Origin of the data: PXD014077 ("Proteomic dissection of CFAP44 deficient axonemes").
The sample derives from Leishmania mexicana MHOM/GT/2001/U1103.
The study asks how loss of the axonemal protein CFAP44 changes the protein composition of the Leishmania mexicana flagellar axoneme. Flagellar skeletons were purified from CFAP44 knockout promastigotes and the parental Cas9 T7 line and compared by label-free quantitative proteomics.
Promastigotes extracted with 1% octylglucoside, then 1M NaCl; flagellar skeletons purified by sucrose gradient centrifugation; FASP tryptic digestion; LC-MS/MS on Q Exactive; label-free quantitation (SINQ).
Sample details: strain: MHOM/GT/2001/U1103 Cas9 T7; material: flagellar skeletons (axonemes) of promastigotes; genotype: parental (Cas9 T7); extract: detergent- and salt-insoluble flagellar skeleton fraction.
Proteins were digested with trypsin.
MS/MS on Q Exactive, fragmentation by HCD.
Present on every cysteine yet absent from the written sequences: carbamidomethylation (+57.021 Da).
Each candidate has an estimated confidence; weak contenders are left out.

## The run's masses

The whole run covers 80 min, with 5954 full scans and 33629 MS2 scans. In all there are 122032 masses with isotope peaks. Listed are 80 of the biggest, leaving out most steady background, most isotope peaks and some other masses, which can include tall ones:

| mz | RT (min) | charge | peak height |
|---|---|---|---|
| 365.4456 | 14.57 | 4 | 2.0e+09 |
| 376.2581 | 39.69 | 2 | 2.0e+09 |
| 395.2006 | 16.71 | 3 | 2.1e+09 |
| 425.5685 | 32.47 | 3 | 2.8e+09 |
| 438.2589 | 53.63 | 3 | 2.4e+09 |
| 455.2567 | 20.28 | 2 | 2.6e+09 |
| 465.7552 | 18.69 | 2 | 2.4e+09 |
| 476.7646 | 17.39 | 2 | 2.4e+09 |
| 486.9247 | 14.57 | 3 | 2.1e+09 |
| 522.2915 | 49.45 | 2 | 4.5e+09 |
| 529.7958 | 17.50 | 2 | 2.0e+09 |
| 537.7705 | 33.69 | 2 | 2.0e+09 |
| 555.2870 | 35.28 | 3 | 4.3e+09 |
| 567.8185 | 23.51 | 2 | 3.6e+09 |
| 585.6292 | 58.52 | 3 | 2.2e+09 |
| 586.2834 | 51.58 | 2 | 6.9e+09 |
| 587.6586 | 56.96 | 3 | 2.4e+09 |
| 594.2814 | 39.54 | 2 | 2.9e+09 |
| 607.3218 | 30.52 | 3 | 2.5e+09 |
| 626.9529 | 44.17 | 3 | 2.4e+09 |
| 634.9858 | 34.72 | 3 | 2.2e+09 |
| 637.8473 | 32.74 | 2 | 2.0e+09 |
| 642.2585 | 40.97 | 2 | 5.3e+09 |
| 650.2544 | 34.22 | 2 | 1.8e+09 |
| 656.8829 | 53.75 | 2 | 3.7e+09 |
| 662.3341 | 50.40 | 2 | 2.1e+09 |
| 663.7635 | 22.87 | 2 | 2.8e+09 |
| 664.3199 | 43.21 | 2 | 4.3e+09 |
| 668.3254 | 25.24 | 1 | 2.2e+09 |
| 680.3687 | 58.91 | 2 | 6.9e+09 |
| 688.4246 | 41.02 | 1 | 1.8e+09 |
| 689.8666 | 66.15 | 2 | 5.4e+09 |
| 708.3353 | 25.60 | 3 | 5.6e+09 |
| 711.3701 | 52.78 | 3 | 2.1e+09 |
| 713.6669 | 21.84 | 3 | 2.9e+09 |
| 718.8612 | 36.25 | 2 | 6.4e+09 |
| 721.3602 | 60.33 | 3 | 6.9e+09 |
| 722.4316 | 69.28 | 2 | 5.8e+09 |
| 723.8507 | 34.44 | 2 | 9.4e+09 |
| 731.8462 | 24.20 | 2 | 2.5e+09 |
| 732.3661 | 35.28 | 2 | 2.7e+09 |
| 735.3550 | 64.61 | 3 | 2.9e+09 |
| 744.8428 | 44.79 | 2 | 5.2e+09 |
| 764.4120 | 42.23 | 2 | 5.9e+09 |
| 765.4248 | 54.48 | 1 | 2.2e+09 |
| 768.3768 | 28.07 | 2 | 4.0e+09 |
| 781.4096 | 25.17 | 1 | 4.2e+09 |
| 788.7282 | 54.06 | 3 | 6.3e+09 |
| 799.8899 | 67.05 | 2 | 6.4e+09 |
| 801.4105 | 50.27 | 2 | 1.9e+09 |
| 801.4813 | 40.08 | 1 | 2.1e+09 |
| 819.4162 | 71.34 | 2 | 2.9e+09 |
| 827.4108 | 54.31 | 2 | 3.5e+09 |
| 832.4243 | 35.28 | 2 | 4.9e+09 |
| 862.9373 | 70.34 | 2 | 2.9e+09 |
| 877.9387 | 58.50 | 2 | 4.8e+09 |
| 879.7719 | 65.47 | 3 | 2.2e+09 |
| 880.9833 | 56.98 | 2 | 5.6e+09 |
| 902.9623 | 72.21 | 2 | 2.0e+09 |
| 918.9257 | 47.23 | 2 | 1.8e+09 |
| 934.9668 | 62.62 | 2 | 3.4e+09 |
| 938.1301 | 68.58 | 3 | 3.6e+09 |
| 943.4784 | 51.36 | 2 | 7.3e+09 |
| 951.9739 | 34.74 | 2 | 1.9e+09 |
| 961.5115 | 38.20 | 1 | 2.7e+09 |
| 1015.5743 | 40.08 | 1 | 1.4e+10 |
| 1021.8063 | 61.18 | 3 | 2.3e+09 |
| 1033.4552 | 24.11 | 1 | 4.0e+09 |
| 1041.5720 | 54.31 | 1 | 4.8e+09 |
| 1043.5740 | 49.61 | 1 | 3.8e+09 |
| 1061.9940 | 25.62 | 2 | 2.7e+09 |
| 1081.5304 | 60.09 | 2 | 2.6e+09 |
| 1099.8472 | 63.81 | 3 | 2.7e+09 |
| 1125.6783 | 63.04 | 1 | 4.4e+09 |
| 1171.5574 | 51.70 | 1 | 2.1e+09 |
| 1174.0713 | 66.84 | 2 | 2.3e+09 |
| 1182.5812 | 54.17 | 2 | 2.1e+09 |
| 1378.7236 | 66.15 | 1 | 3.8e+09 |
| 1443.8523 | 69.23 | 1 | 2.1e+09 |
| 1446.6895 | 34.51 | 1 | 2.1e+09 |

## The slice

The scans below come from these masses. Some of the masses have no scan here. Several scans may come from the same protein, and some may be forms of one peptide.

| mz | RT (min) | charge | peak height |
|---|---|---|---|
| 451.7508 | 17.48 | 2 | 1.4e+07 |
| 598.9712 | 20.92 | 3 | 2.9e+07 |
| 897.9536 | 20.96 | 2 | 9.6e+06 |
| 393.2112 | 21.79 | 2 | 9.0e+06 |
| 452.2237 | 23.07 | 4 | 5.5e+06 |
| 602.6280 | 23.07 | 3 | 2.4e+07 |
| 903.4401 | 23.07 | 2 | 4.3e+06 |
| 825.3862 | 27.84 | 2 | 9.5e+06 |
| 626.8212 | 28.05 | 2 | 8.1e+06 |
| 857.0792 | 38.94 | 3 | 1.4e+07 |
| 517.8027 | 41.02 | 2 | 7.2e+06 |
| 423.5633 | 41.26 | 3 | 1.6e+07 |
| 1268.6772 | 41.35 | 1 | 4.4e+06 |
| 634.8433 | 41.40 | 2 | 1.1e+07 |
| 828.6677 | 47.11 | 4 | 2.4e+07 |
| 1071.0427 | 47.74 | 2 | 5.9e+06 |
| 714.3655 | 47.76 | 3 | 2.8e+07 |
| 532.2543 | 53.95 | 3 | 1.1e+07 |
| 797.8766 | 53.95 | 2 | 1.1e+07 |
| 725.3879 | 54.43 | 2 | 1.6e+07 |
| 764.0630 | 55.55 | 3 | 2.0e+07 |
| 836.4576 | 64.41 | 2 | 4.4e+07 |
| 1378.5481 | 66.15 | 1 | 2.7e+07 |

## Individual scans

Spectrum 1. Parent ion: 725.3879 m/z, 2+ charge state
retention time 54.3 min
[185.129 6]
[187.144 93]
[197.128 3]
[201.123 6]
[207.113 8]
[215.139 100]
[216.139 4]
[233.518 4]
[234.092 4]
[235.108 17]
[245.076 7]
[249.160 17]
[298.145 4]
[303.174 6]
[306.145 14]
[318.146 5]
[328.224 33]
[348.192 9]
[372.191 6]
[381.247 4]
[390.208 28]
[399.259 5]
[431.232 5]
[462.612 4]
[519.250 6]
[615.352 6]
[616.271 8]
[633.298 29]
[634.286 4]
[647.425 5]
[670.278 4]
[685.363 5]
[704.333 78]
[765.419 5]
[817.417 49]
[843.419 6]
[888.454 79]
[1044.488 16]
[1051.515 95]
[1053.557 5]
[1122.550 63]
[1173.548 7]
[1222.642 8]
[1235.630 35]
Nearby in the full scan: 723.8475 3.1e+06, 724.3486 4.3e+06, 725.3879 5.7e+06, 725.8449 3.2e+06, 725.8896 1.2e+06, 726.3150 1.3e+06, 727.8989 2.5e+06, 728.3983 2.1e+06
Likeliest peptide: TLLAYAIANESGAR
Confidence: 0.99
Protein: AAA+ ATPase domain-containing protein (LMXM_13_1520, E9APH6)
Marked peaks:
[185.129 6] int. LA
[187.144 93] a2
[197.128 3] b2-H2O
[201.123 6] unassigned
[207.113 8] int. AY-CO
[215.139 100] b2
[216.139 4] b2 isotope
[233.518 4] unassigned
[234.092 4] unassigned
[235.108 17] int. AY
[245.076 7] unassigned
[249.160 17] unassigned
[298.145 4] unassigned
[303.174 6] y3
[306.145 14] int. AYA
[318.146 5] unassigned
[328.224 33] b3
[348.192 9] int. LAY
[372.191 6] unassigned
[381.247 4] b4-H2O
[390.208 28] y4
[399.259 5] b4
[431.232 5] unassigned
[462.612 4] unassigned
[519.250 6] y5
[615.352 6] b6-H2O
[616.271 8] y6-NH3
[633.298 29] y6
[634.286 4] unassigned
[647.425 5] unassigned
[670.278 4] unassigned
[685.363 5] unassigned
[704.333 78] y7
[765.419 5] unassigned
[817.417 49] y8
[843.419 6] unassigned
[888.454 79] y9
[1044.488 16] unassigned
[1051.515 95] y10
[1053.557 5] unassigned
[1122.550 63] y11
[1173.548 7] unassigned
[1222.642 8] unassigned
[1235.630 35] y12

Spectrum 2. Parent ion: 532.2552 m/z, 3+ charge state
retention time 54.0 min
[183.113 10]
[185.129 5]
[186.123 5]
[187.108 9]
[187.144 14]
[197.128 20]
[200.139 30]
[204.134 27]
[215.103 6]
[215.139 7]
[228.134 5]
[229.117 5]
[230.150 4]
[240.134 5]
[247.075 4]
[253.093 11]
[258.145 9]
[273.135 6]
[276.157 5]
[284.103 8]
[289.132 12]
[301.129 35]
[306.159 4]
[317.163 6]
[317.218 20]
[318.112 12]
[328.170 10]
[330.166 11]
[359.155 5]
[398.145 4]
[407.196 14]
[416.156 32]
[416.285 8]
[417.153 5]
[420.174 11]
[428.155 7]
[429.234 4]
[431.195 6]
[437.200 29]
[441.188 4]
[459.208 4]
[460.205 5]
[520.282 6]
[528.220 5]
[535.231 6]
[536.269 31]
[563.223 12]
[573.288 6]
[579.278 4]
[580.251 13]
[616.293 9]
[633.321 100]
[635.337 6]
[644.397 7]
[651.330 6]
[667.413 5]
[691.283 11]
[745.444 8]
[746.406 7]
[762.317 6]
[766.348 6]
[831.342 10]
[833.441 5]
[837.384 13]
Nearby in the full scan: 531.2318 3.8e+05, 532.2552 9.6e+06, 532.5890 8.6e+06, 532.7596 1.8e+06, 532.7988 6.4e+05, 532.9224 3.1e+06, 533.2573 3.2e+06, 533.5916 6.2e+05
Likeliest peptide: YHDFQASLPVMMR
Confidence: 0.99
Protein: AAA+ ATPase domain-containing protein (LMXM_13_1520, E9APH6)
Marked peaks:
[183.113 10] unassigned
[185.129 5] unassigned
[186.123 5] unassigned
[187.108 9] unassigned
[187.144 14] unassigned
[197.128 20] int. PV
[200.139 30] unassigned
[204.134 27] unassigned
[215.103 6] unassigned
[215.139 7] unassigned
[228.134 5] unassigned
[229.117 5] unassigned
[230.150 4] unassigned
[240.134 5] unassigned
[247.075 4] unassigned
[253.093 11] int. HD
[258.145 9] unassigned
[273.135 6] a2
[276.157 5] unassigned
[284.103 8] unassigned
[289.132 12] y2-NH3
[301.129 35] b2
[306.159 4] y2
[317.163 6] y5^2
[317.218 20] unassigned
[318.112 12] unassigned
[328.170 10] int. PVM
[330.166 11] unassigned
[359.155 5] unassigned
[398.145 4] b3-H2O
[407.196 14] unassigned
[416.156 32] b3
[416.285 8] unassigned
[417.153 5] unassigned
[420.174 11] y3-NH3
[428.155 7] unassigned
[429.234 4] unassigned
[431.195 6] unassigned
[437.200 29] y3
[441.188 4] unassigned
[459.208 4] int. PVMM
[460.205 5] unassigned
[520.282 6] unassigned
[528.220 5] int. HDFQ
[535.231 6] a4
[536.269 31] y4
[563.223 12] b4
[573.288 6] unassigned
[579.278 4] unassigned
[580.251 13] unassigned
[616.293 9] y5-NH3
[633.321 100] y5
[635.337 6] unassigned
[644.397 7] unassigned
[651.330 6] unassigned
[667.413 5] unassigned
[691.283 11] b5
[745.444 8] unassigned
[746.406 7] y6
[762.317 6] b6
[766.348 6] unassigned
[831.342 10] b7-H2O
[833.441 5] y7
[837.384 13] unassigned

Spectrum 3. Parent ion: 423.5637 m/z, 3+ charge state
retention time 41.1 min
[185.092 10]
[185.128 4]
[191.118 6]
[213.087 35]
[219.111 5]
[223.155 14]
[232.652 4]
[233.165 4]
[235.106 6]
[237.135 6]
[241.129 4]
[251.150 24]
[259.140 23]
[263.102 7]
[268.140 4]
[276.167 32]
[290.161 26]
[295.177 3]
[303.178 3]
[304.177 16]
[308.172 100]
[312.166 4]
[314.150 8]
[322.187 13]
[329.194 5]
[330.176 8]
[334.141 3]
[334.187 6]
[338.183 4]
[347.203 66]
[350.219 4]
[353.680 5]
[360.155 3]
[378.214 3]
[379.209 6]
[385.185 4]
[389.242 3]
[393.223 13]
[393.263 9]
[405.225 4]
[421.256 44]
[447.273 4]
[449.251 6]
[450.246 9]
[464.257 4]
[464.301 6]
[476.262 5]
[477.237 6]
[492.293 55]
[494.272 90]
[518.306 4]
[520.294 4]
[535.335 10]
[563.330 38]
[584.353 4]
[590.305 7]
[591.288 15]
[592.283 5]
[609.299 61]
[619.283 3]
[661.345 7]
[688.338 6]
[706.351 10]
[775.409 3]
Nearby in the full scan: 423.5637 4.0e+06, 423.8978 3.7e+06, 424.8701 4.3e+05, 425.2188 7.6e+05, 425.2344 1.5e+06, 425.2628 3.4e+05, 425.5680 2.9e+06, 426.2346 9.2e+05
Likeliest peptide: AVHLAAPDFATR
Confidence: 0.99
Protein: AAA+ ATPase domain-containing protein (LMXM_13_1520, E9APH6)
Marked peaks:
[185.092 10] int. PD-CO
[185.128 4] int. LA
[191.118 6] int. FA-CO
[213.087 35] int. PD
[219.111 5] int. FA
[223.155 14] int. HL-CO
[232.652 4] unassigned
[233.165 4] unassigned
[235.106 6] int. DF-CO
[237.135 6] int. VH
[241.129 4] unassigned
[251.150 24] int. HL
[259.140 23] y2-NH3
[263.102 7] int. DF
[268.140 4] unassigned
[276.167 32] y2
[290.161 26] b3-H2O
[295.177 3] unassigned
[303.178 3] unassigned
[304.177 16] unassigned
[308.172 100] b3
[312.166 4] unassigned
[314.150 8] unassigned
[322.187 13] int. HLA
[329.194 5] y3-H2O
[330.176 8] y3-NH3
[334.141 3] int. DFA
[334.187 6] unassigned
[338.183 4] unassigned
[347.203 66] y3
[350.219 4] int. VHL
[353.680 5] y6^2
[360.155 3] int. PDF
[378.214 3] unassigned
[379.209 6] unassigned
[385.185 4] unassigned
[389.242 3] unassigned
[393.223 13] int. HLAA
[393.263 9] a4
[405.225 4] unassigned
[421.256 44] b4
[447.273 4] unassigned
[449.251 6] unassigned
[450.246 9] unassigned
[464.257 4] unassigned
[464.301 6] a5
[476.262 5] y4-H2O
[477.237 6] unassigned
[492.293 55] b5
[494.272 90] y4
[518.306 4] unassigned
[520.294 4] unassigned
[535.335 10] a6
[563.330 38] b6
[584.353 4] unassigned
[590.305 7] unassigned
[591.288 15] y5-H2O
[592.283 5] unassigned
[609.299 61] y5
[619.283 3] unassigned
[661.345 7] unassigned
[688.338 6] y6-H2O
[706.351 10] y6
[775.409 3] b8

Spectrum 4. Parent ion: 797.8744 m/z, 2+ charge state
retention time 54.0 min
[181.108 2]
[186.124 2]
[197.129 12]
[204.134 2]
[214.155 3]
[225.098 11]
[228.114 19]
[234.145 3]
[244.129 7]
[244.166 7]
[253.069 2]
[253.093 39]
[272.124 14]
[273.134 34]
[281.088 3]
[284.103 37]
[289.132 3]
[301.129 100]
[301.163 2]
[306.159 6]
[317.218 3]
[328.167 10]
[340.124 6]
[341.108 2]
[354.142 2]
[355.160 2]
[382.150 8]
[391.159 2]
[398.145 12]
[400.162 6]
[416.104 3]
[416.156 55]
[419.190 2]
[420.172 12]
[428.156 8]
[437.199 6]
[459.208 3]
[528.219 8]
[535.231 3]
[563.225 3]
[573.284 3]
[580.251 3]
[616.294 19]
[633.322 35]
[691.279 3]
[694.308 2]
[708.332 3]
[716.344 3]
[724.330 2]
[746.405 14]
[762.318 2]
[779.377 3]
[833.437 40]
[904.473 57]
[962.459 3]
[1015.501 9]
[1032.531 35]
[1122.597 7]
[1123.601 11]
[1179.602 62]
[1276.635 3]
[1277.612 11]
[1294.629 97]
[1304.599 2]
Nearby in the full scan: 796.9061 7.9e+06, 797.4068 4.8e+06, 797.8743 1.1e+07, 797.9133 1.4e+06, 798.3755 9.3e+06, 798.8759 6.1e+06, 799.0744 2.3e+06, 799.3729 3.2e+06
Same neutral mass as scan 2, in a different charge state and at about the same time. Shared peaks include that scan's b4, b5, b6, y2, y3, y5, y6 and y7.
Likeliest peptide: YHDFQASLPVMMR
Confidence: 0.90
Protein: AAA+ ATPase domain-containing protein (LMXM_13_1520, E9APH6)
Marked peaks:
[181.108 2] unassigned
[186.124 2] unassigned
[197.129 12] int. PV
[204.134 2] unassigned
[214.155 3] unassigned
[225.098 11] int. HD-CO
[228.114 19] unassigned
[234.145 3] unassigned
[244.129 7] unassigned
[244.166 7] unassigned
[253.069 2] unassigned
[253.093 39] int. HD
[272.124 14] unassigned
[273.134 34] a2
[281.088 3] unassigned
[284.103 37] unassigned
[289.132 3] y2-NH3
[301.129 100] b2
[301.163 2] unassigned
[306.159 6] y2
[317.218 3] unassigned
[328.167 10] int. PVM
[340.124 6] unassigned
[341.108 2] unassigned
[354.142 2] unassigned
[355.160 2] unassigned
[382.150 8] unassigned
[391.159 2] int. DFQ
[398.145 12] b3-H2O
[400.162 6] int. HDF
[416.104 3] unassigned
[416.156 55] b3
[419.190 2] y3-H2O
[420.172 12] y3-NH3
[428.156 8] unassigned
[437.199 6] y3
[459.208 3] int. PVMM
[528.219 8] int. HDFQ
[535.231 3] a4
[563.225 3] b4
[573.284 3] unassigned
[580.251 3] unassigned
[616.294 19] y5-NH3
[633.322 35] y5
[691.279 3] b5
[694.308 2] unassigned
[708.332 3] unassigned
[716.344 3] y12^2
[724.330 2] unassigned
[746.405 14] y6
[762.318 2] b6
[779.377 3] unassigned
[833.437 40] y7
[904.473 57] y8
[962.459 3] unassigned
[1015.501 9] y9-NH3
[1032.531 35] y9
[1122.597 7] unassigned
[1123.601 11] unassigned
[1179.602 62] y10
[1276.635 3] unassigned
[1277.612 11] unassigned
[1294.629 97] y11
[1304.599 2] unassigned

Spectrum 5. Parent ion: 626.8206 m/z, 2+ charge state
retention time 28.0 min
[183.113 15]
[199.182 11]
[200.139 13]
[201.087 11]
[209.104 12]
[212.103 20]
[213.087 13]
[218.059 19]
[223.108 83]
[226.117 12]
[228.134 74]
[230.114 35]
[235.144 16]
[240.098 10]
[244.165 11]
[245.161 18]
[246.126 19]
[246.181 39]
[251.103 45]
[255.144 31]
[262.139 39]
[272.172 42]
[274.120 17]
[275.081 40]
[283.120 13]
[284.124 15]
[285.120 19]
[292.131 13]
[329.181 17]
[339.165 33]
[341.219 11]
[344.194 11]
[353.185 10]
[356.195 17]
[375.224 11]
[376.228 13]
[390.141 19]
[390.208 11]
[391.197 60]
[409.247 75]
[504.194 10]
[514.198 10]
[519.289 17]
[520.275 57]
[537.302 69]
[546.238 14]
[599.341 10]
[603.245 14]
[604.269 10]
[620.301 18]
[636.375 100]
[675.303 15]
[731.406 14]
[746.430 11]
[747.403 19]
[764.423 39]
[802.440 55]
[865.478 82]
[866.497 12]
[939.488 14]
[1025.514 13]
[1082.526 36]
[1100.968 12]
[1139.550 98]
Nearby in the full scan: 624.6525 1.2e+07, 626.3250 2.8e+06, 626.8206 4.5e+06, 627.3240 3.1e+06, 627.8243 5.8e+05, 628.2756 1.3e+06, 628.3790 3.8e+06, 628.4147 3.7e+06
Likeliest peptide: IGGCTQVQYVK
Confidence: 0.99
Protein: Archaic translocase outer mitochondrial membrane 40 (LMXM_34_4860, E9B714)
Marked peaks:
[183.113 15] unassigned
[199.182 11] unassigned
[200.139 13] a3
[201.087 11] unassigned
[209.104 12] unassigned
[212.103 20] int. TQ-H2O
[213.087 13] unassigned
[218.059 19] int. GC
[223.108 83] unassigned
[226.117 12] unassigned
[228.134 74] b3
[230.114 35] int. TQ
[235.144 16] unassigned
[240.098 10] unassigned
[244.165 11] unassigned
[245.161 18] unassigned
[246.126 19] unassigned
[246.181 39] y2
[251.103 45] unassigned
[255.144 31] unassigned
[262.139 39] unassigned
[272.172 42] unassigned
[274.120 17] unassigned
[275.081 40] int. GGC
[283.120 13] unassigned
[284.124 15] unassigned
[285.120 19] unassigned
[292.131 13] int. QY
[329.181 17] int. TQV
[339.165 33] unassigned
[341.219 11] unassigned
[344.194 11] unassigned
[353.185 10] unassigned
[356.195 17] int. QVQ
[375.224 11] unassigned
[376.228 13] unassigned
[390.141 19] int. CTQ
[390.208 11] unassigned
[391.197 60] int. VQY
[409.247 75] y3
[504.194 10] unassigned
[514.198 10] unassigned
[519.289 17] y4-H2O
[520.275 57] y4-NH3
[537.302 69] y4
[546.238 14] unassigned
[599.341 10] unassigned
[603.245 14] unassigned
[604.269 10] unassigned
[620.301 18] unassigned
[636.375 100] y5
[675.303 15] unassigned
[731.406 14] unassigned
[746.430 11] unassigned
[747.403 19] y6-NH3
[764.423 39] y6
[802.440 55] unassigned
[865.478 82] y7
[866.497 12] unassigned
[939.488 14] unassigned
[1025.514 13] y8
[1082.526 36] y9
[1100.968 12] unassigned
[1139.550 98] y10

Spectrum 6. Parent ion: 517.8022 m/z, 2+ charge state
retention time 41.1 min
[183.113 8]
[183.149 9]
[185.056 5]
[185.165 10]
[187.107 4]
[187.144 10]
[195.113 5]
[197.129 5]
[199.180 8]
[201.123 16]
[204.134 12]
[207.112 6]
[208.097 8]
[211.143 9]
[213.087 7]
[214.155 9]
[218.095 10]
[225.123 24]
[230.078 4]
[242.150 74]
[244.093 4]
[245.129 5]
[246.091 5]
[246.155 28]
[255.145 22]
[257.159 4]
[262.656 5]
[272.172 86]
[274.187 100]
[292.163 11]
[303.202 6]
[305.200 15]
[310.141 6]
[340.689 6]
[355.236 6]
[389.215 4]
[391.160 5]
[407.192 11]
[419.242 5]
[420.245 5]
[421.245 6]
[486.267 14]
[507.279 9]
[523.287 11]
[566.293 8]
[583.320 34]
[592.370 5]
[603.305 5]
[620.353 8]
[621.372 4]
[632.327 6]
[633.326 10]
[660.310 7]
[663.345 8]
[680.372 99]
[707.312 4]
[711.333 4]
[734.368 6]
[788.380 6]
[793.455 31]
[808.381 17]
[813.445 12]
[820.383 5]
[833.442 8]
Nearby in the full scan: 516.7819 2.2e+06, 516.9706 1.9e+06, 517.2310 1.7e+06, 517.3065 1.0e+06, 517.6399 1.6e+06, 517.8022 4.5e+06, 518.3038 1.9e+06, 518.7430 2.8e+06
Likeliest peptide: LQLPPPDVR
Confidence: 0.99
Protein: AAA+ ATPase domain-containing protein (LMXM_13_1520, E9APH6)
Marked peaks:
[183.113 8] unassigned
[183.149 9] int. LP-CO
[185.056 5] unassigned
[185.165 10] unassigned
[187.107 4] unassigned
[187.144 10] unassigned
[195.113 5] int. PP
[197.129 5] unassigned
[199.180 8] unassigned
[201.123 16] unassigned
[204.134 12] unassigned
[207.112 6] unassigned
[208.097 8] unassigned
[211.143 9] int. LP
[213.087 7] int. PD
[214.155 9] a2
[218.095 10] unassigned
[225.123 24] b2-NH3
[230.078 4] unassigned
[242.150 74] b2
[244.093 4] unassigned
[245.129 5] unassigned
[246.091 5] unassigned
[246.155 28] unassigned
[255.145 22] unassigned
[257.159 4] y2-NH3
[262.656 5] unassigned
[272.172 86] unassigned
[274.187 100] y2
[292.163 11] y5^2
[303.202 6] unassigned
[305.200 15] unassigned
[310.141 6] int. PPD
[340.689 6] y6^2
[355.236 6] b3
[389.215 4] y3
[391.160 5] unassigned
[407.192 11] int. PPPD
[419.242 5] unassigned
[420.245 5] unassigned
[421.245 6] unassigned
[486.267 14] y4
[507.279 9] unassigned
[523.287 11] unassigned
[566.293 8] y5-NH3
[583.320 34] y5
[592.370 5] unassigned
[603.305 5] unassigned
[620.353 8] unassigned
[621.372 4] unassigned
[632.327 6] unassigned
[633.326 10] unassigned
[660.310 7] unassigned
[663.345 8] y6-NH3
[680.372 99] y6
[707.312 4] unassigned
[711.333 4] unassigned
[734.368 6] unassigned
[788.380 6] unassigned
[793.455 31] y7
[808.381 17] unassigned
[813.445 12] unassigned
[820.383 5] unassigned
[833.442 8] unassigned

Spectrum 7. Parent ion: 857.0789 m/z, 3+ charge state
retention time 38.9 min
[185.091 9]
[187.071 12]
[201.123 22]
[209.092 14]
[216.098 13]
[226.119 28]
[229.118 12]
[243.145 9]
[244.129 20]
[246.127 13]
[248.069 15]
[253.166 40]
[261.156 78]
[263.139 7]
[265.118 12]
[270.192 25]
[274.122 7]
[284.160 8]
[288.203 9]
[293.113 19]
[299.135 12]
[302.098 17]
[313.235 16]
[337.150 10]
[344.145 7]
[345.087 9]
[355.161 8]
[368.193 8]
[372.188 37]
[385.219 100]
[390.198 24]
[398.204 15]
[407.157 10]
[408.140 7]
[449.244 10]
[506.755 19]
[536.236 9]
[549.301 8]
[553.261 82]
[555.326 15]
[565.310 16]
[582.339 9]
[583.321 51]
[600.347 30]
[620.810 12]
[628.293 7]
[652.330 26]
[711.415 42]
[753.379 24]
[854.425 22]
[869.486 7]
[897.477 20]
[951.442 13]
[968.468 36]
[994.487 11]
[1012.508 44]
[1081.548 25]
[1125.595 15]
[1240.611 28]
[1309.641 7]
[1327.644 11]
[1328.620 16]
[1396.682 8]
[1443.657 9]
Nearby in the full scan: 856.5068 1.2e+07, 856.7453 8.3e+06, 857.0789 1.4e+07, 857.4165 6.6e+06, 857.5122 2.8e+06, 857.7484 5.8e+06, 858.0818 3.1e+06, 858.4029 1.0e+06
Likeliest peptide: LRDPTKGEDLDSCLNTTVYENK with an M+1 precursor
Confidence: 0.99
Protein: AAA+ ATPase domain-containing protein (LMXM_13_1520, E9APH6)
Marked peaks:
[185.091 9] unassigned
[187.071 12] int. GE
[201.123 22] int. TV
[209.092 14] unassigned
[216.098 13] int. NT
[226.119 28] unassigned
[229.118 12] int. DL
[243.145 9] y2-H2O
[244.129 20] y2-NH3
[246.127 13] int. CL-CO
[248.069 15] int. SC
[253.166 40] b2-NH3
[261.156 78] y2
[263.139 7] int. VY
[265.118 12] int. YE-CO
[270.192 25] b2
[274.122 7] int. CL
[284.160 8] unassigned
[288.203 9] unassigned
[293.113 19] int. YE
[299.135 12] unassigned
[302.098 17] int. GED
[313.235 16] unassigned
[337.150 10] unassigned
[344.145 7] int. DLD
[345.087 9] unassigned
[355.161 8] unassigned
[368.193 8] b3-NH3
[372.188 37] y3-H2O
[385.219 100] b3
[390.198 24] y3
[398.204 15] unassigned
[407.157 10] int. YEN
[408.140 7] unassigned
[449.244 10] b8^2
[506.755 19] b9^2
[536.236 9] y4-NH3
[549.301 8] unassigned
[553.261 82] y4
[555.326 15] a5
[565.310 16] b5-H2O
[582.339 9] unassigned
[583.321 51] b5
[600.347 30] unassigned
[620.810 12] b11^2
[628.293 7] int. PTKGED
[652.330 26] y5
[711.415 42] b6
[753.379 24] y6
[854.425 22] y7
[869.486 7] a8
[897.477 20] b8
[951.442 13] y8-NH3
[968.468 36] y8
[994.487 11] b9-H2O
[1012.508 44] b9
[1081.548 25] y9
[1125.595 15] b10
[1240.611 28] b11
[1309.641 7] b12-H2O
[1327.644 11] b12
[1328.620 16] y11
[1396.682 8] unassigned
[1443.657 9] y12

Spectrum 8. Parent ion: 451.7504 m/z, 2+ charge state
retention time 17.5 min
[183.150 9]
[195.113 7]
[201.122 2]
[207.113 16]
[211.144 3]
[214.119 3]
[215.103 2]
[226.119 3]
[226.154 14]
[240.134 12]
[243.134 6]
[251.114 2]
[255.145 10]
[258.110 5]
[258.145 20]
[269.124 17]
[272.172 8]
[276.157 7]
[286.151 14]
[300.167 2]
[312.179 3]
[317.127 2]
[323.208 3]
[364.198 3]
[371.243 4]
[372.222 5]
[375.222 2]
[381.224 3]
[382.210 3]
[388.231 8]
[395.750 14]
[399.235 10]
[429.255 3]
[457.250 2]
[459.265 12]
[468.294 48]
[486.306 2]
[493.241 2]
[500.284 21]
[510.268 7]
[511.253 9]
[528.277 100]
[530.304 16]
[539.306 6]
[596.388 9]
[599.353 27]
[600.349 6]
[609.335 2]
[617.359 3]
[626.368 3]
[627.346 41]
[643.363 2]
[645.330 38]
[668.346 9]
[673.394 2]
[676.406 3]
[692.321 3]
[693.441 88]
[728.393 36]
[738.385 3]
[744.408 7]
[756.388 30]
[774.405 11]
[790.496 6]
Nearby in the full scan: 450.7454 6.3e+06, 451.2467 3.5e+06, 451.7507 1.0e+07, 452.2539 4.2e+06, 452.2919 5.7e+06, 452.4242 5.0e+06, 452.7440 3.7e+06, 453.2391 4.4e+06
Likeliest peptide: ERLEVEK
Confidence: 0.99
Protein: AAA+ ATPase domain-containing protein (LMXM_13_1520, E9APH6)
Marked peaks:
[183.150 9] unassigned
[195.113 7] unassigned
[201.122 2] unassigned
[207.113 16] unassigned
[211.144 3] unassigned
[214.119 3] unassigned
[215.103 2] unassigned
[226.119 3] unassigned
[226.154 14] unassigned
[240.134 12] unassigned
[243.134 6] unassigned
[251.114 2] unassigned
[255.145 10] unassigned
[258.110 5] unassigned
[258.145 20] y2-H2O
[269.124 17] b2-NH3
[272.172 8] unassigned
[276.157 7] y2
[286.151 14] b2
[300.167 2] unassigned
[312.179 3] unassigned
[317.127 2] unassigned
[323.208 3] unassigned
[364.198 3] unassigned
[371.243 4] a3
[372.222 5] unassigned
[375.222 2] y3
[381.224 3] b3-H2O
[382.210 3] b3-NH3
[388.231 8] unassigned
[395.750 14] unassigned
[399.235 10] b3
[429.255 3] unassigned
[457.250 2] unassigned
[459.265 12] unassigned
[468.294 48] unassigned
[486.306 2] unassigned
[493.241 2] unassigned
[500.284 21] a4
[510.268 7] b4-H2O
[511.253 9] b4-NH3
[528.277 100] b4
[530.304 16] unassigned
[539.306 6] unassigned
[596.388 9] unassigned
[599.353 27] a5
[600.349 6] unassigned
[609.335 2] b5-H2O
[617.359 3] unassigned
[626.368 3] unassigned
[627.346 41] b5
[643.363 2] unassigned
[645.330 38] unassigned
[668.346 9] unassigned
[673.394 2] unassigned
[676.406 3] unassigned
[692.321 3] unassigned
[693.441 88] unassigned
[728.393 36] a6
[738.385 3] b6-H2O
[744.408 7] unassigned
[756.388 30] b6
[774.405 11] unassigned
[790.496 6] unassigned
Likely co-fragmented peptide: IPPKPVPR, charge 2, m/z 452.29; its peaks: 211.144: b2, 272.172: y2, 468.294: y4, 596.388: y5, 693.441: y6, 790.496: y7

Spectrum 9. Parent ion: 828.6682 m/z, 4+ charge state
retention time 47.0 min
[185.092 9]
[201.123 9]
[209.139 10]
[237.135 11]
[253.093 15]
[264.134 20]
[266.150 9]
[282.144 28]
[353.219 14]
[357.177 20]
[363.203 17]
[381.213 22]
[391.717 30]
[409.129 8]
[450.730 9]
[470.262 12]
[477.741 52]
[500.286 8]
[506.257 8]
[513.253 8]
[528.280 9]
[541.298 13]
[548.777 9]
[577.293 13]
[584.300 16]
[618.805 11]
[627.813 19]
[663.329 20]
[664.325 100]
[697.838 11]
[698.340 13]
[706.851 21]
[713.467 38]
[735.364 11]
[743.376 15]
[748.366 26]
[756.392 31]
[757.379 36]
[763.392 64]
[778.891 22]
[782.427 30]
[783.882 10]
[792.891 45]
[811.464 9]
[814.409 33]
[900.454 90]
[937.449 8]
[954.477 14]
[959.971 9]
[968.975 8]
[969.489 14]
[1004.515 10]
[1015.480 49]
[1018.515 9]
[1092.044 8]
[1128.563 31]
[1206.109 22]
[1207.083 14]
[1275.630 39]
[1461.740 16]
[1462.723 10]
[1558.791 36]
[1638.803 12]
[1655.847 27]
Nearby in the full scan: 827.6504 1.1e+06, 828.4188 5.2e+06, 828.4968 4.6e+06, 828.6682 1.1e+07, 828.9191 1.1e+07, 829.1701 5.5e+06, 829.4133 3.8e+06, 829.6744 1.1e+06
Likeliest peptide: SLRRPGDGDAAASASTAAPPSVFLDHVSATTER with an M+1 precursor
Confidence: 0.99
Protein: AAA+ ATPase domain-containing protein (LMXM_13_1520, E9APH6)
Marked peaks:
[185.092 9] int. PS
[201.123 9] b2
[209.139 10] int. HV-CO
[237.135 11] int. HV
[253.093 15] int. DH
[264.134 20] int. PPS-H2O
[266.150 9] int. APP
[282.144 28] int. PPS
[353.219 14] unassigned
[357.177 20] unassigned
[363.203 17] unassigned
[381.213 22] int. PPSV
[391.717 30] b7^2
[409.129 8] unassigned
[450.730 9] y8^2
[470.262 12] unassigned
[477.741 52] b9^2
[500.286 8] unassigned
[506.257 8] y4
[513.253 8] b10^2
[528.280 9] int. PPSVF
[541.298 13] unassigned
[548.777 9] b11^2
[577.293 13] y5
[584.300 16] b12^2
[618.805 11] b13-H2O^2
[627.813 19] b13^2
[663.329 20] b14^2
[664.325 100] y6
[697.838 11] b15-H2O^2
[698.340 13] b15-NH3^2
[706.851 21] b15^2
[713.467 38] unassigned
[735.364 11] unassigned
[743.376 15] unassigned
[748.366 26] b16-H2O^2
[756.392 31] unassigned
[757.379 36] b16^2
[763.392 64] y7
[778.891 22] unassigned
[782.427 30] b7
[783.882 10] b17-H2O^2
[792.891 45] b17^2
[811.464 9] unassigned
[814.409 33] unassigned
[900.454 90] y8
[937.449 8] b9-NH3
[954.477 14] b9
[959.971 9] b21-H2O^2
[968.975 8] b21^2
[969.489 14] b30^3
[1004.515 10] unassigned
[1015.480 49] y9
[1018.515 9] b22^2
[1092.044 8] b23^2
[1128.563 31] y10
[1206.109 22] b25^2
[1207.083 14] unassigned
[1275.630 39] y11
[1461.740 16] y13
[1462.723 10] unassigned
[1558.791 36] y14
[1638.803 12] b18-NH3
[1655.847 27] y15

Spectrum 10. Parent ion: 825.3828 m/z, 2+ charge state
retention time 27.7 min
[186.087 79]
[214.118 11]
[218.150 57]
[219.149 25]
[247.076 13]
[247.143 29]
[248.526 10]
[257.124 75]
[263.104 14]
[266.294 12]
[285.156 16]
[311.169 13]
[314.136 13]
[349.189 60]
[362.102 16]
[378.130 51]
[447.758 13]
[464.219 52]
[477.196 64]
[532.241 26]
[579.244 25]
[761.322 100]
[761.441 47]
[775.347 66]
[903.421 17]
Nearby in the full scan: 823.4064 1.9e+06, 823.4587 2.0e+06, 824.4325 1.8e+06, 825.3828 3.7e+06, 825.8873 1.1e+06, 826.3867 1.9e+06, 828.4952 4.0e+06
Likeliest peptide: ANAVEDFKPSEDEAK
Confidence: 0.55
Protein: AAA+ ATPase domain-containing protein (LMXM_13_1520, E9APH6), if the peptide is right
Marked peaks:
[186.087 79] b2
[214.118 11] unassigned
[218.150 57] y2
[219.149 25] unassigned
[247.076 13] unassigned
[247.143 29] unassigned
[248.526 10] unassigned
[257.124 75] b3
[263.104 14] unassigned
[266.294 12] unassigned
[285.156 16] int. NAV
[311.169 13] unassigned
[314.136 13] int. PSE
[349.189 60] unassigned
[362.102 16] unassigned
[378.130 51] unassigned
[447.758 13] unassigned
[464.219 52] unassigned
[477.196 64] unassigned
[532.241 26] unassigned
[579.244 25] unassigned
[761.322 100] unassigned
[761.441 47] unassigned
[775.347 66] y7
[903.421 17] unassigned

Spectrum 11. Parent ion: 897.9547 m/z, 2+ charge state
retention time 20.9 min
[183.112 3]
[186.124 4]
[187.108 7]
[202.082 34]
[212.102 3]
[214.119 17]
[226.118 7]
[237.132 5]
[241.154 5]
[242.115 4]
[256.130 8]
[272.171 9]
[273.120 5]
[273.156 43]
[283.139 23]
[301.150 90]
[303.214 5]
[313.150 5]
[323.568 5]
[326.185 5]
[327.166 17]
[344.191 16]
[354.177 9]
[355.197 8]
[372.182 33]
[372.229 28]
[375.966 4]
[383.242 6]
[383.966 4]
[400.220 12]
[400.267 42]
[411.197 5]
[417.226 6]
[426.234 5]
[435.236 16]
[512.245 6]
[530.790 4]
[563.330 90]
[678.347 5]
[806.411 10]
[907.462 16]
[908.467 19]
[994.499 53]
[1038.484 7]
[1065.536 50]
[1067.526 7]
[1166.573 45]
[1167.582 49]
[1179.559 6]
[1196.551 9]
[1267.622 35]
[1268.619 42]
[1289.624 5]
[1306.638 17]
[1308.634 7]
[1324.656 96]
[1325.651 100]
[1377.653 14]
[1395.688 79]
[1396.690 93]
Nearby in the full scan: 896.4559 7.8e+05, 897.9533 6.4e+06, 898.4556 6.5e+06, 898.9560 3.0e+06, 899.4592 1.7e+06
Likeliest peptide: VSGGVAGTTASTQDYPRK
Confidence: 0.99
Protein: AAA+ ATPase domain-containing protein (LMXM_13_1520, E9APH6)
Marked peaks:
[183.112 3] unassigned
[186.124 4] unassigned
[187.108 7] b2
[202.082 34] int. SGG
[212.102 3] unassigned
[214.119 17] int. GGV
[226.118 7] b3-H2O
[237.132 5] unassigned
[241.154 5] unassigned
[242.115 4] unassigned
[256.130 8] unassigned
[272.171 9] unassigned
[273.120 5] unassigned
[273.156 43] a4
[283.139 23] b4-H2O
[301.150 90] b4
[303.214 5] y2
[313.150 5] unassigned
[323.568 5] unassigned
[326.185 5] unassigned
[327.166 17] unassigned
[344.191 16] unassigned
[354.177 9] unassigned
[355.197 8] unassigned
[372.182 33] unassigned
[372.229 28] unassigned
[375.966 4] unassigned
[383.242 6] y3-NH3
[383.966 4] unassigned
[400.220 12] b5
[400.267 42] y3
[411.197 5] unassigned
[417.226 6] int. YPR
[426.234 5] unassigned
[435.236 16] unassigned
[512.245 6] unassigned
[530.790 4] unassigned
[563.330 90] y4
[678.347 5] y5
[806.411 10] y6
[907.462 16] y7
[908.467 19] unassigned
[994.499 53] y8
[1038.484 7] unassigned
[1065.536 50] y9
[1067.526 7] unassigned
[1166.573 45] y10
[1167.582 49] y10 isotope
[1179.559 6] unassigned
[1196.551 9] unassigned
[1267.622 35] y11
[1268.619 42] y11 isotope
[1289.624 5] unassigned
[1306.638 17] y12-H2O
[1308.634 7] unassigned
[1324.656 96] y12
[1325.651 100] y12 isotope
[1377.653 14] unassigned
[1395.688 79] y13
[1396.690 93] y13 isotope

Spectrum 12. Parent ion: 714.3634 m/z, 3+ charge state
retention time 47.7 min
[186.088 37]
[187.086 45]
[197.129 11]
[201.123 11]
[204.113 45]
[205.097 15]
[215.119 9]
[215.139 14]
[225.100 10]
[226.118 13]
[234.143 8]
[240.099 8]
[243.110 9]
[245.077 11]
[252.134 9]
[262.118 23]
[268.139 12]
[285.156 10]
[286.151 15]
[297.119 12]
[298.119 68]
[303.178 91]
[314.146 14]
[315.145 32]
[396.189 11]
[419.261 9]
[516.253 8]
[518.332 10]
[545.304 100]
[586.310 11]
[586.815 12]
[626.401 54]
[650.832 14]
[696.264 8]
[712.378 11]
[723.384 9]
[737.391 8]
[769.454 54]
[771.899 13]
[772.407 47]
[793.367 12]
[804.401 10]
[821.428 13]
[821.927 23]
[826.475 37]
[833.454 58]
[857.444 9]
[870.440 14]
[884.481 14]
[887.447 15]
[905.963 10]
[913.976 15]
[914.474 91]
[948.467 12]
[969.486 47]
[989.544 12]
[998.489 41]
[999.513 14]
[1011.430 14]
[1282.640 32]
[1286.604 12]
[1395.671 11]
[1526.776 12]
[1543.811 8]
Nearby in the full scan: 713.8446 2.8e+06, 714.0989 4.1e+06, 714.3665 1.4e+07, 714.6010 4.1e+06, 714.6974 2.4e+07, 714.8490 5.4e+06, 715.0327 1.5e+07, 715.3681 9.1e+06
Likeliest peptide: WQNAVLEEQRLNDLEQR
Confidence: 0.99
Protein: SCAMP family protein (LMXM_25_0710, E9AXE8)
Marked peaks:
[186.088 37] unassigned
[187.086 45] unassigned
[197.129 11] unassigned
[201.123 11] unassigned
[204.113 45] unassigned
[205.097 15] unassigned
[215.119 9] unassigned
[215.139 14] unassigned
[225.100 10] unassigned
[226.118 13] unassigned
[234.143 8] unassigned
[240.099 8] unassigned
[243.110 9] unassigned
[245.077 11] unassigned
[252.134 9] unassigned
[262.118 23] unassigned
[268.139 12] unassigned
[285.156 10] int. NAV
[286.151 15] y2-NH3
[297.119 12] unassigned
[298.119 68] b2-NH3
[303.178 91] y2
[314.146 14] int. QNA
[315.145 32] b2
[396.189 11] unassigned
[419.261 9] unassigned
[516.253 8] unassigned
[518.332 10] unassigned
[545.304 100] y4
[586.310 11] y9^2
[586.815 12] y9^2 isotope
[626.401 54] unassigned
[650.832 14] y10^2
[696.264 8] unassigned
[712.378 11] b6
[723.384 9] unassigned
[737.391 8] unassigned
[769.454 54] unassigned
[771.899 13] y12^2
[772.407 47] unassigned
[793.367 12] unassigned
[804.401 10] unassigned
[821.428 13] y13^2
[821.927 23] y13^2 isotope
[826.475 37] unassigned
[833.454 58] unassigned
[857.444 9] unassigned
[870.440 14] y7-NH3
[884.481 14] unassigned
[887.447 15] y7
[905.963 10] unassigned
[913.976 15] y15^2
[914.474 91] unassigned
[948.467 12] unassigned
[969.486 47] y16-NH3^2
[989.544 12] unassigned
[998.489 41] unassigned
[999.513 14] unassigned
[1011.430 14] unassigned
[1282.640 32] y10-H2O
[1286.604 12] unassigned
[1395.671 11] unassigned
[1526.776 12] unassigned
[1543.811 8] unassigned

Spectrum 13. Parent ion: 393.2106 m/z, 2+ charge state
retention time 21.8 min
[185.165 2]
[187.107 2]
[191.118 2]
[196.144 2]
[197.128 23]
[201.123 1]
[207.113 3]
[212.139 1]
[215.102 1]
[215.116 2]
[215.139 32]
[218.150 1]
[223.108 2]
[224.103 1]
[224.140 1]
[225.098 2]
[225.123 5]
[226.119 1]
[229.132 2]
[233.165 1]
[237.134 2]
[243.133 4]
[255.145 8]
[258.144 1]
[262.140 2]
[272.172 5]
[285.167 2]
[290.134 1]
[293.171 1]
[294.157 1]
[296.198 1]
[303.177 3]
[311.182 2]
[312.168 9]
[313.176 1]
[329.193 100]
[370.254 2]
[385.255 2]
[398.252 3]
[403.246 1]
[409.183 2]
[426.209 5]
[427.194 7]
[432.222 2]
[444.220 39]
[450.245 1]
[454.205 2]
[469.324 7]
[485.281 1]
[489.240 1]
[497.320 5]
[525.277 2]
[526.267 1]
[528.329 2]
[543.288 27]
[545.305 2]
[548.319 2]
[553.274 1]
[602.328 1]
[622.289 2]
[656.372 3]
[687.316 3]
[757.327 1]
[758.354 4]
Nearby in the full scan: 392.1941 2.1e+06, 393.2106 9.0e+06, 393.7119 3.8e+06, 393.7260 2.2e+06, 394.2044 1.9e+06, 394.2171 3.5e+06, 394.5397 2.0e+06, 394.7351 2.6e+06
Likeliest peptide: ELVDGPR
Confidence: 0.99
Protein: AAA+ ATPase domain-containing protein (LMXM_13_1520, E9APH6)
Marked peaks:
[185.165 2] unassigned
[187.107 2] int. VD-CO
[191.118 2] unassigned
[196.144 2] unassigned
[197.128 23] unassigned
[201.123 1] unassigned
[207.113 3] unassigned
[212.139 1] unassigned
[215.102 1] int. VD
[215.116 2] unassigned
[215.139 32] a2
[218.150 1] unassigned
[223.108 2] unassigned
[224.103 1] unassigned
[224.140 1] unassigned
[225.098 2] unassigned
[225.123 5] b2-H2O
[226.119 1] unassigned
[229.132 2] unassigned
[233.165 1] unassigned
[237.134 2] unassigned
[243.133 4] b2
[255.145 8] y2-NH3
[258.144 1] unassigned
[262.140 2] unassigned
[272.172 5] y2
[285.167 2] unassigned
[290.134 1] unassigned
[293.171 1] unassigned
[294.157 1] unassigned
[296.198 1] unassigned
[303.177 3] unassigned
[311.182 2] y3-H2O
[312.168 9] y3-NH3
[313.176 1] unassigned
[329.193 100] y3
[370.254 2] unassigned
[385.255 2] unassigned
[398.252 3] unassigned
[403.246 1] unassigned
[409.183 2] unassigned
[426.209 5] y4-H2O
[427.194 7] y4-NH3
[432.222 2] unassigned
[444.220 39] y4
[450.245 1] unassigned
[454.205 2] unassigned
[469.324 7] unassigned
[485.281 1] unassigned
[489.240 1] unassigned
[497.320 5] unassigned
[525.277 2] y5-H2O
[526.267 1] unassigned
[528.329 2] unassigned
[543.288 27] y5
[545.305 2] unassigned
[548.319 2] unassigned
[553.274 1] unassigned
[602.328 1] unassigned
[622.289 2] unassigned
[656.372 3] y6
[687.316 3] unassigned
[757.327 1] unassigned
[758.354 4] unassigned

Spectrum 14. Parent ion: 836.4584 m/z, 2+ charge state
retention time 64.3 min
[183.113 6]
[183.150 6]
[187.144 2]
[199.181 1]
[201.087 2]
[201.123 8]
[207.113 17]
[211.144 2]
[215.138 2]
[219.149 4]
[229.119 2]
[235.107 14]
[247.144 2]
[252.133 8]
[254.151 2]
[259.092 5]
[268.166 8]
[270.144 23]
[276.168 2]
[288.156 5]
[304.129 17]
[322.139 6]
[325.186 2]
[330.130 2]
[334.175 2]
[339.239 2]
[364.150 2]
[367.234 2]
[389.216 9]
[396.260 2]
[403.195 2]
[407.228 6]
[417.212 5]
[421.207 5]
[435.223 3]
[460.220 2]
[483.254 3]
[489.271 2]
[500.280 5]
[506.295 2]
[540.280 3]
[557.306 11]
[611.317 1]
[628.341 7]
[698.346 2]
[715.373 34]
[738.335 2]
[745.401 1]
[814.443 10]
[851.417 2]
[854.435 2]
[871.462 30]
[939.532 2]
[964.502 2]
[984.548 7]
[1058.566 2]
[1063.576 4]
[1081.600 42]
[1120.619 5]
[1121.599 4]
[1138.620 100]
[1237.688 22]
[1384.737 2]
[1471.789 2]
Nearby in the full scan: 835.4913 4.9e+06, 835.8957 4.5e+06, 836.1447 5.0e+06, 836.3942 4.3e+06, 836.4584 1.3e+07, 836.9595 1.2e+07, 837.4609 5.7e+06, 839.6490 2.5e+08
Likeliest peptide: LSSFVGPLGVSAGPLDR
Confidence: 0.99
Protein: AAA+ ATPase domain-containing protein (LMXM_13_1520, E9APH6)
Marked peaks:
[183.113 6] b2-H2O
[183.150 6] int. PL-CO
[187.144 2] unassigned
[199.181 1] unassigned
[201.087 2] unassigned
[201.123 8] b2
[207.113 17] int. SF-CO
[211.144 2] int. PL
[215.138 2] unassigned
[219.149 4] int. FV-CO
[229.119 2] int. LD
[235.107 14] int. SF
[247.144 2] int. FV
[252.133 8] unassigned
[254.151 2] int. VGP
[259.092 5] unassigned
[268.166 8] int. GPL
[270.144 23] b3-H2O
[276.168 2] unassigned
[288.156 5] b3
[304.129 17] int. SSF-H2O
[322.139 6] int. SSF
[325.186 2] int. GPLG
[330.130 2] unassigned
[334.175 2] int. SFV
[339.239 2] unassigned
[364.150 2] unassigned
[367.234 2] int. VGPL
[389.216 9] unassigned
[396.260 2] unassigned
[403.195 2] unassigned
[407.228 6] a4
[417.212 5] b4-H2O
[421.207 5] int. SSFV
[435.223 3] b4
[460.220 2] unassigned
[483.254 3] y4-NH3
[489.271 2] unassigned
[500.280 5] y4
[506.295 2] unassigned
[540.280 3] y5-NH3
[557.306 11] y5
[611.317 1] y6-NH3
[628.341 7] y6
[698.346 2] y7-NH3
[715.373 34] y7
[738.335 2] unassigned
[745.401 1] unassigned
[814.443 10] y8
[851.417 2] unassigned
[854.435 2] y9-NH3
[871.462 30] y9
[939.532 2] b10-H2O
[964.502 2] unassigned
[984.548 7] y10
[1058.566 2] unassigned
[1063.576 4] unassigned
[1081.600 42] y11
[1120.619 5] y12-H2O
[1121.599 4] y12-NH3
[1138.620 100] y12
[1237.688 22] y13
[1384.737 2] unassigned
[1471.789 2] y15

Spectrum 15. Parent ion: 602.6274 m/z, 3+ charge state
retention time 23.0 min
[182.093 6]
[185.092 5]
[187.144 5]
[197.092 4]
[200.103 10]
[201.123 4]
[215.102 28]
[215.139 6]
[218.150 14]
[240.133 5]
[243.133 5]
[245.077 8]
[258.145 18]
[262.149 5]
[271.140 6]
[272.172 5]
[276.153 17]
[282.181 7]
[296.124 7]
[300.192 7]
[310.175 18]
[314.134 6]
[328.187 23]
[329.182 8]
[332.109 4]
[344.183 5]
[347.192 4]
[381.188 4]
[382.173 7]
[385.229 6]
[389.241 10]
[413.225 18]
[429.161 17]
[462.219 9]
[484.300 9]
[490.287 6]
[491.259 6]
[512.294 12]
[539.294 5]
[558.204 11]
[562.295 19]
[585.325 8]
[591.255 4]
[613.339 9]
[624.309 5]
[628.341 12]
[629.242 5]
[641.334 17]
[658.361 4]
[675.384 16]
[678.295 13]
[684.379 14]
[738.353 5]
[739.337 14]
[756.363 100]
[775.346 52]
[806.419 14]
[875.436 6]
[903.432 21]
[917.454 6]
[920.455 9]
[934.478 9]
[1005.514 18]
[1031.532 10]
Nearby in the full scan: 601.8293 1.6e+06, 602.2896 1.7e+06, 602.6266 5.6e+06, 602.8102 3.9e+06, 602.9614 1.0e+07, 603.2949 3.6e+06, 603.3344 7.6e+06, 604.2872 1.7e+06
Likeliest peptide: RANAVEDFKPSEDEAK
Confidence: 0.99
Protein: AAA+ ATPase domain-containing protein (LMXM_13_1520, E9APH6)
Marked peaks:
[182.093 6] unassigned
[185.092 5] int. PS
[187.144 5] unassigned
[197.092 4] unassigned
[200.103 10] unassigned
[201.123 4] y2-NH3
[215.102 28] unassigned
[215.139 6] unassigned
[218.150 14] y2
[240.133 5] unassigned
[243.133 5] unassigned
[245.077 8] int. ED
[258.145 18] unassigned
[262.149 5] unassigned
[271.140 6] unassigned
[272.172 5] unassigned
[276.153 17] unassigned
[282.181 7] unassigned
[296.124 7] int. PSE-H2O
[300.192 7] unassigned
[310.175 18] unassigned
[314.134 6] int. PSE
[328.187 23] unassigned
[329.182 8] y3-H2O
[332.109 4] int. SED
[344.183 5] unassigned
[347.192 4] y3
[381.188 4] unassigned
[382.173 7] unassigned
[385.229 6] a4
[389.241 10] unassigned
[413.225 18] b4
[429.161 17] int. PSED
[462.219 9] y4
[484.300 9] a5
[490.287 6] unassigned
[491.259 6] unassigned
[512.294 12] b5
[539.294 5] unassigned
[558.204 11] int. PSEDE
[562.295 19] unassigned
[585.325 8] unassigned
[591.255 4] unassigned
[613.339 9] a6
[624.309 5] b6-NH3
[628.341 12] unassigned
[629.242 5] int. PSEDEA
[641.334 17] b6
[658.361 4] unassigned
[675.384 16] unassigned
[678.295 13] y6
[684.379 14] unassigned
[738.353 5] b7-H2O
[739.337 14] b7-NH3
[756.363 100] b7
[775.346 52] y7
[806.419 14] unassigned
[875.436 6] a8
[903.432 21] b8
[917.454 6] unassigned
[920.455 9] unassigned
[934.478 9] unassigned
[1005.514 18] unassigned
[1031.532 10] b9

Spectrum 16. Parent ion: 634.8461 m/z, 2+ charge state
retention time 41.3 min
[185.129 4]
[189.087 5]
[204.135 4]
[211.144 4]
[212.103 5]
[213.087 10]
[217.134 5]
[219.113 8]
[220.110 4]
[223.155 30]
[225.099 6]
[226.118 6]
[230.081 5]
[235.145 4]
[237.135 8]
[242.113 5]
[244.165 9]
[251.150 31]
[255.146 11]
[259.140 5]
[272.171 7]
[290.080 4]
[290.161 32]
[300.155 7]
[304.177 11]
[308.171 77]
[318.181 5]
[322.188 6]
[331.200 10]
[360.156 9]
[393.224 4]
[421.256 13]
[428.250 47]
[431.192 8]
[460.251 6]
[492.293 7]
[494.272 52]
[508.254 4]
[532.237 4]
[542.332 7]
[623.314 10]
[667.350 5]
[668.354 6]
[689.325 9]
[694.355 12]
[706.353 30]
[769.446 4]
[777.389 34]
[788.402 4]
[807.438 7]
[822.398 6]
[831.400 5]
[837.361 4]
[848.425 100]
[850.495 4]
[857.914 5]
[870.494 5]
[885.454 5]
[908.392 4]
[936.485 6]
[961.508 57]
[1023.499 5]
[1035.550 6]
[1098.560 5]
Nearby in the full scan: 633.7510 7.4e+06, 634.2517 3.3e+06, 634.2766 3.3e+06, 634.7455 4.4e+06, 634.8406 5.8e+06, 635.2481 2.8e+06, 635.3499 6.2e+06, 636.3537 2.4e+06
Same neutral mass as scan 3, in a different charge state and at about the same time. Recurring here: scan 3's b3, b4, b5, y4 and y6.
Likeliest peptide: AVHLAAPDFATR
Confidence: 0.90
Protein: AAA+ ATPase domain-containing protein (LMXM_13_1520, E9APH6)
Marked peaks:
[185.129 4] int. LA
[189.087 5] unassigned
[204.135 4] unassigned
[211.144 4] unassigned
[212.103 5] unassigned
[213.087 10] int. PD
[217.134 5] unassigned
[219.113 8] int. FA
[220.110 4] unassigned
[223.155 30] int. HL-CO
[225.099 6] unassigned
[226.118 6] unassigned
[230.081 5] unassigned
[235.145 4] unassigned
[237.135 8] int. VH
[242.113 5] unassigned
[244.165 9] unassigned
[251.150 31] int. HL
[255.146 11] unassigned
[259.140 5] y2-NH3
[272.171 7] unassigned
[290.080 4] unassigned
[290.161 32] b3-H2O
[300.155 7] unassigned
[304.177 11] unassigned
[308.171 77] b3
[318.181 5] unassigned
[322.188 6] int. HLA
[331.200 10] unassigned
[360.156 9] int. PDF
[393.224 4] int. HLAA
[421.256 13] b4
[428.250 47] unassigned
[431.192 8] int. APDF
[460.251 6] unassigned
[492.293 7] b5
[494.272 52] y4
[508.254 4] unassigned
[532.237 4] int. PDFAT
[542.332 7] unassigned
[623.314 10] unassigned
[667.350 5] unassigned
[668.354 6] unassigned
[689.325 9] y6-NH3
[694.355 12] unassigned
[706.353 30] y6
[769.446 4] unassigned
[777.389 34] y7
[788.402 4] unassigned
[807.438 7] unassigned
[822.398 6] unassigned
[831.400 5] y8-NH3
[837.361 4] unassigned
[848.425 100] y8
[850.495 4] unassigned
[857.914 5] unassigned
[870.494 5] unassigned
[885.454 5] unassigned
[908.392 4] unassigned
[936.485 6] unassigned
[961.508 57] y9
[1023.499 5] unassigned
[1035.550 6] unassigned
[1098.560 5] y10

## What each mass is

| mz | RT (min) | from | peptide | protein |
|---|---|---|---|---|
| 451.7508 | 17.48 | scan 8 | ERLEVEK | AAA+ ATPase domain-containing protein (E9APH6) |
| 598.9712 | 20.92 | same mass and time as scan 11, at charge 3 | VSGGVAGTTASTQDYPRK | AAA+ ATPase domain-containing protein (E9APH6) |
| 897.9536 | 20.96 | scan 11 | VSGGVAGTTASTQDYPRK | AAA+ ATPase domain-containing protein (E9APH6) |
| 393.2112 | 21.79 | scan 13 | ELVDGPR | AAA+ ATPase domain-containing protein (E9APH6) |
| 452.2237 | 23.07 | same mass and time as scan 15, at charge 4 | RANAVEDFKPSEDEAK | AAA+ ATPase domain-containing protein (E9APH6) |
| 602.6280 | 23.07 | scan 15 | RANAVEDFKPSEDEAK | AAA+ ATPase domain-containing protein (E9APH6) |
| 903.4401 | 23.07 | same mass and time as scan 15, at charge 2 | RANAVEDFKPSEDEAK | AAA+ ATPase domain-containing protein (E9APH6) |
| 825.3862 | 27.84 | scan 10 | ANAVEDFKPSEDEAK (uncertain) | AAA+ ATPase domain-containing protein (E9APH6), if the peptide is right |
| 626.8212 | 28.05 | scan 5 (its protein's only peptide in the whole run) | IGGCTQVQYVK | Archaic translocase outer mitochondrial membrane 40 (E9B714) (rests on one peptide) |
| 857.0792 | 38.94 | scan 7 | LRDPTKGEDLDSCLNTTVYENK with an M+1 precursor | AAA+ ATPase domain-containing protein (E9APH6) |
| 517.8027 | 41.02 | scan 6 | LQLPPPDVR | AAA+ ATPase domain-containing protein (E9APH6) |
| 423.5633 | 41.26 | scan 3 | AVHLAAPDFATR | AAA+ ATPase domain-containing protein (E9APH6) |
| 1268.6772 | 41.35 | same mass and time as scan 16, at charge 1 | AVHLAAPDFATR | AAA+ ATPase domain-containing protein (E9APH6) |
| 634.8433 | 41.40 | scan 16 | AVHLAAPDFATR | AAA+ ATPase domain-containing protein (E9APH6) |
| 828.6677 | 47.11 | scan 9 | SLRRPGDGDAAASASTAAPPSVFLDHVSATTER with an M+1 precursor | AAA+ ATPase domain-containing protein (E9APH6) |
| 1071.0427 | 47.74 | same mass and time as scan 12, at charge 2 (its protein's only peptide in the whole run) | WQNAVLEEQRLNDLEQR | SCAMP family protein (E9AXE8) (rests on one peptide) |
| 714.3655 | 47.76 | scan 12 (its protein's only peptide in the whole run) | WQNAVLEEQRLNDLEQR | SCAMP family protein (E9AXE8) (rests on one peptide) |
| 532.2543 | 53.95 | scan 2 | YHDFQASLPVMMR | AAA+ ATPase domain-containing protein (E9APH6) |
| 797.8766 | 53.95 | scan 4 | YHDFQASLPVMMR | AAA+ ATPase domain-containing protein (E9APH6) |
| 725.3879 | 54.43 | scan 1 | TLLAYAIANESGAR | AAA+ ATPase domain-containing protein (E9APH6) |
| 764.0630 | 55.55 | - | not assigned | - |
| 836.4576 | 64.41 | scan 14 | LSSFVGPLGVSAGPLDR | AAA+ ATPase domain-containing protein (E9APH6) |
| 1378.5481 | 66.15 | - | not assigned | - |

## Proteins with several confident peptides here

- Scans 1, 2, 3, 4, 6, 7, 8, 9, 11, 13, 14, 15 and 16: 11 peptides of AAA+ ATPase domain-containing protein (LMXM_13_1520, E9APH6). These scans cover residues 412-462, 493-499, 522-528, 551-598, 695-708, 813-824 and 915-943 of its 945 residues. Scan 10 may belong here too.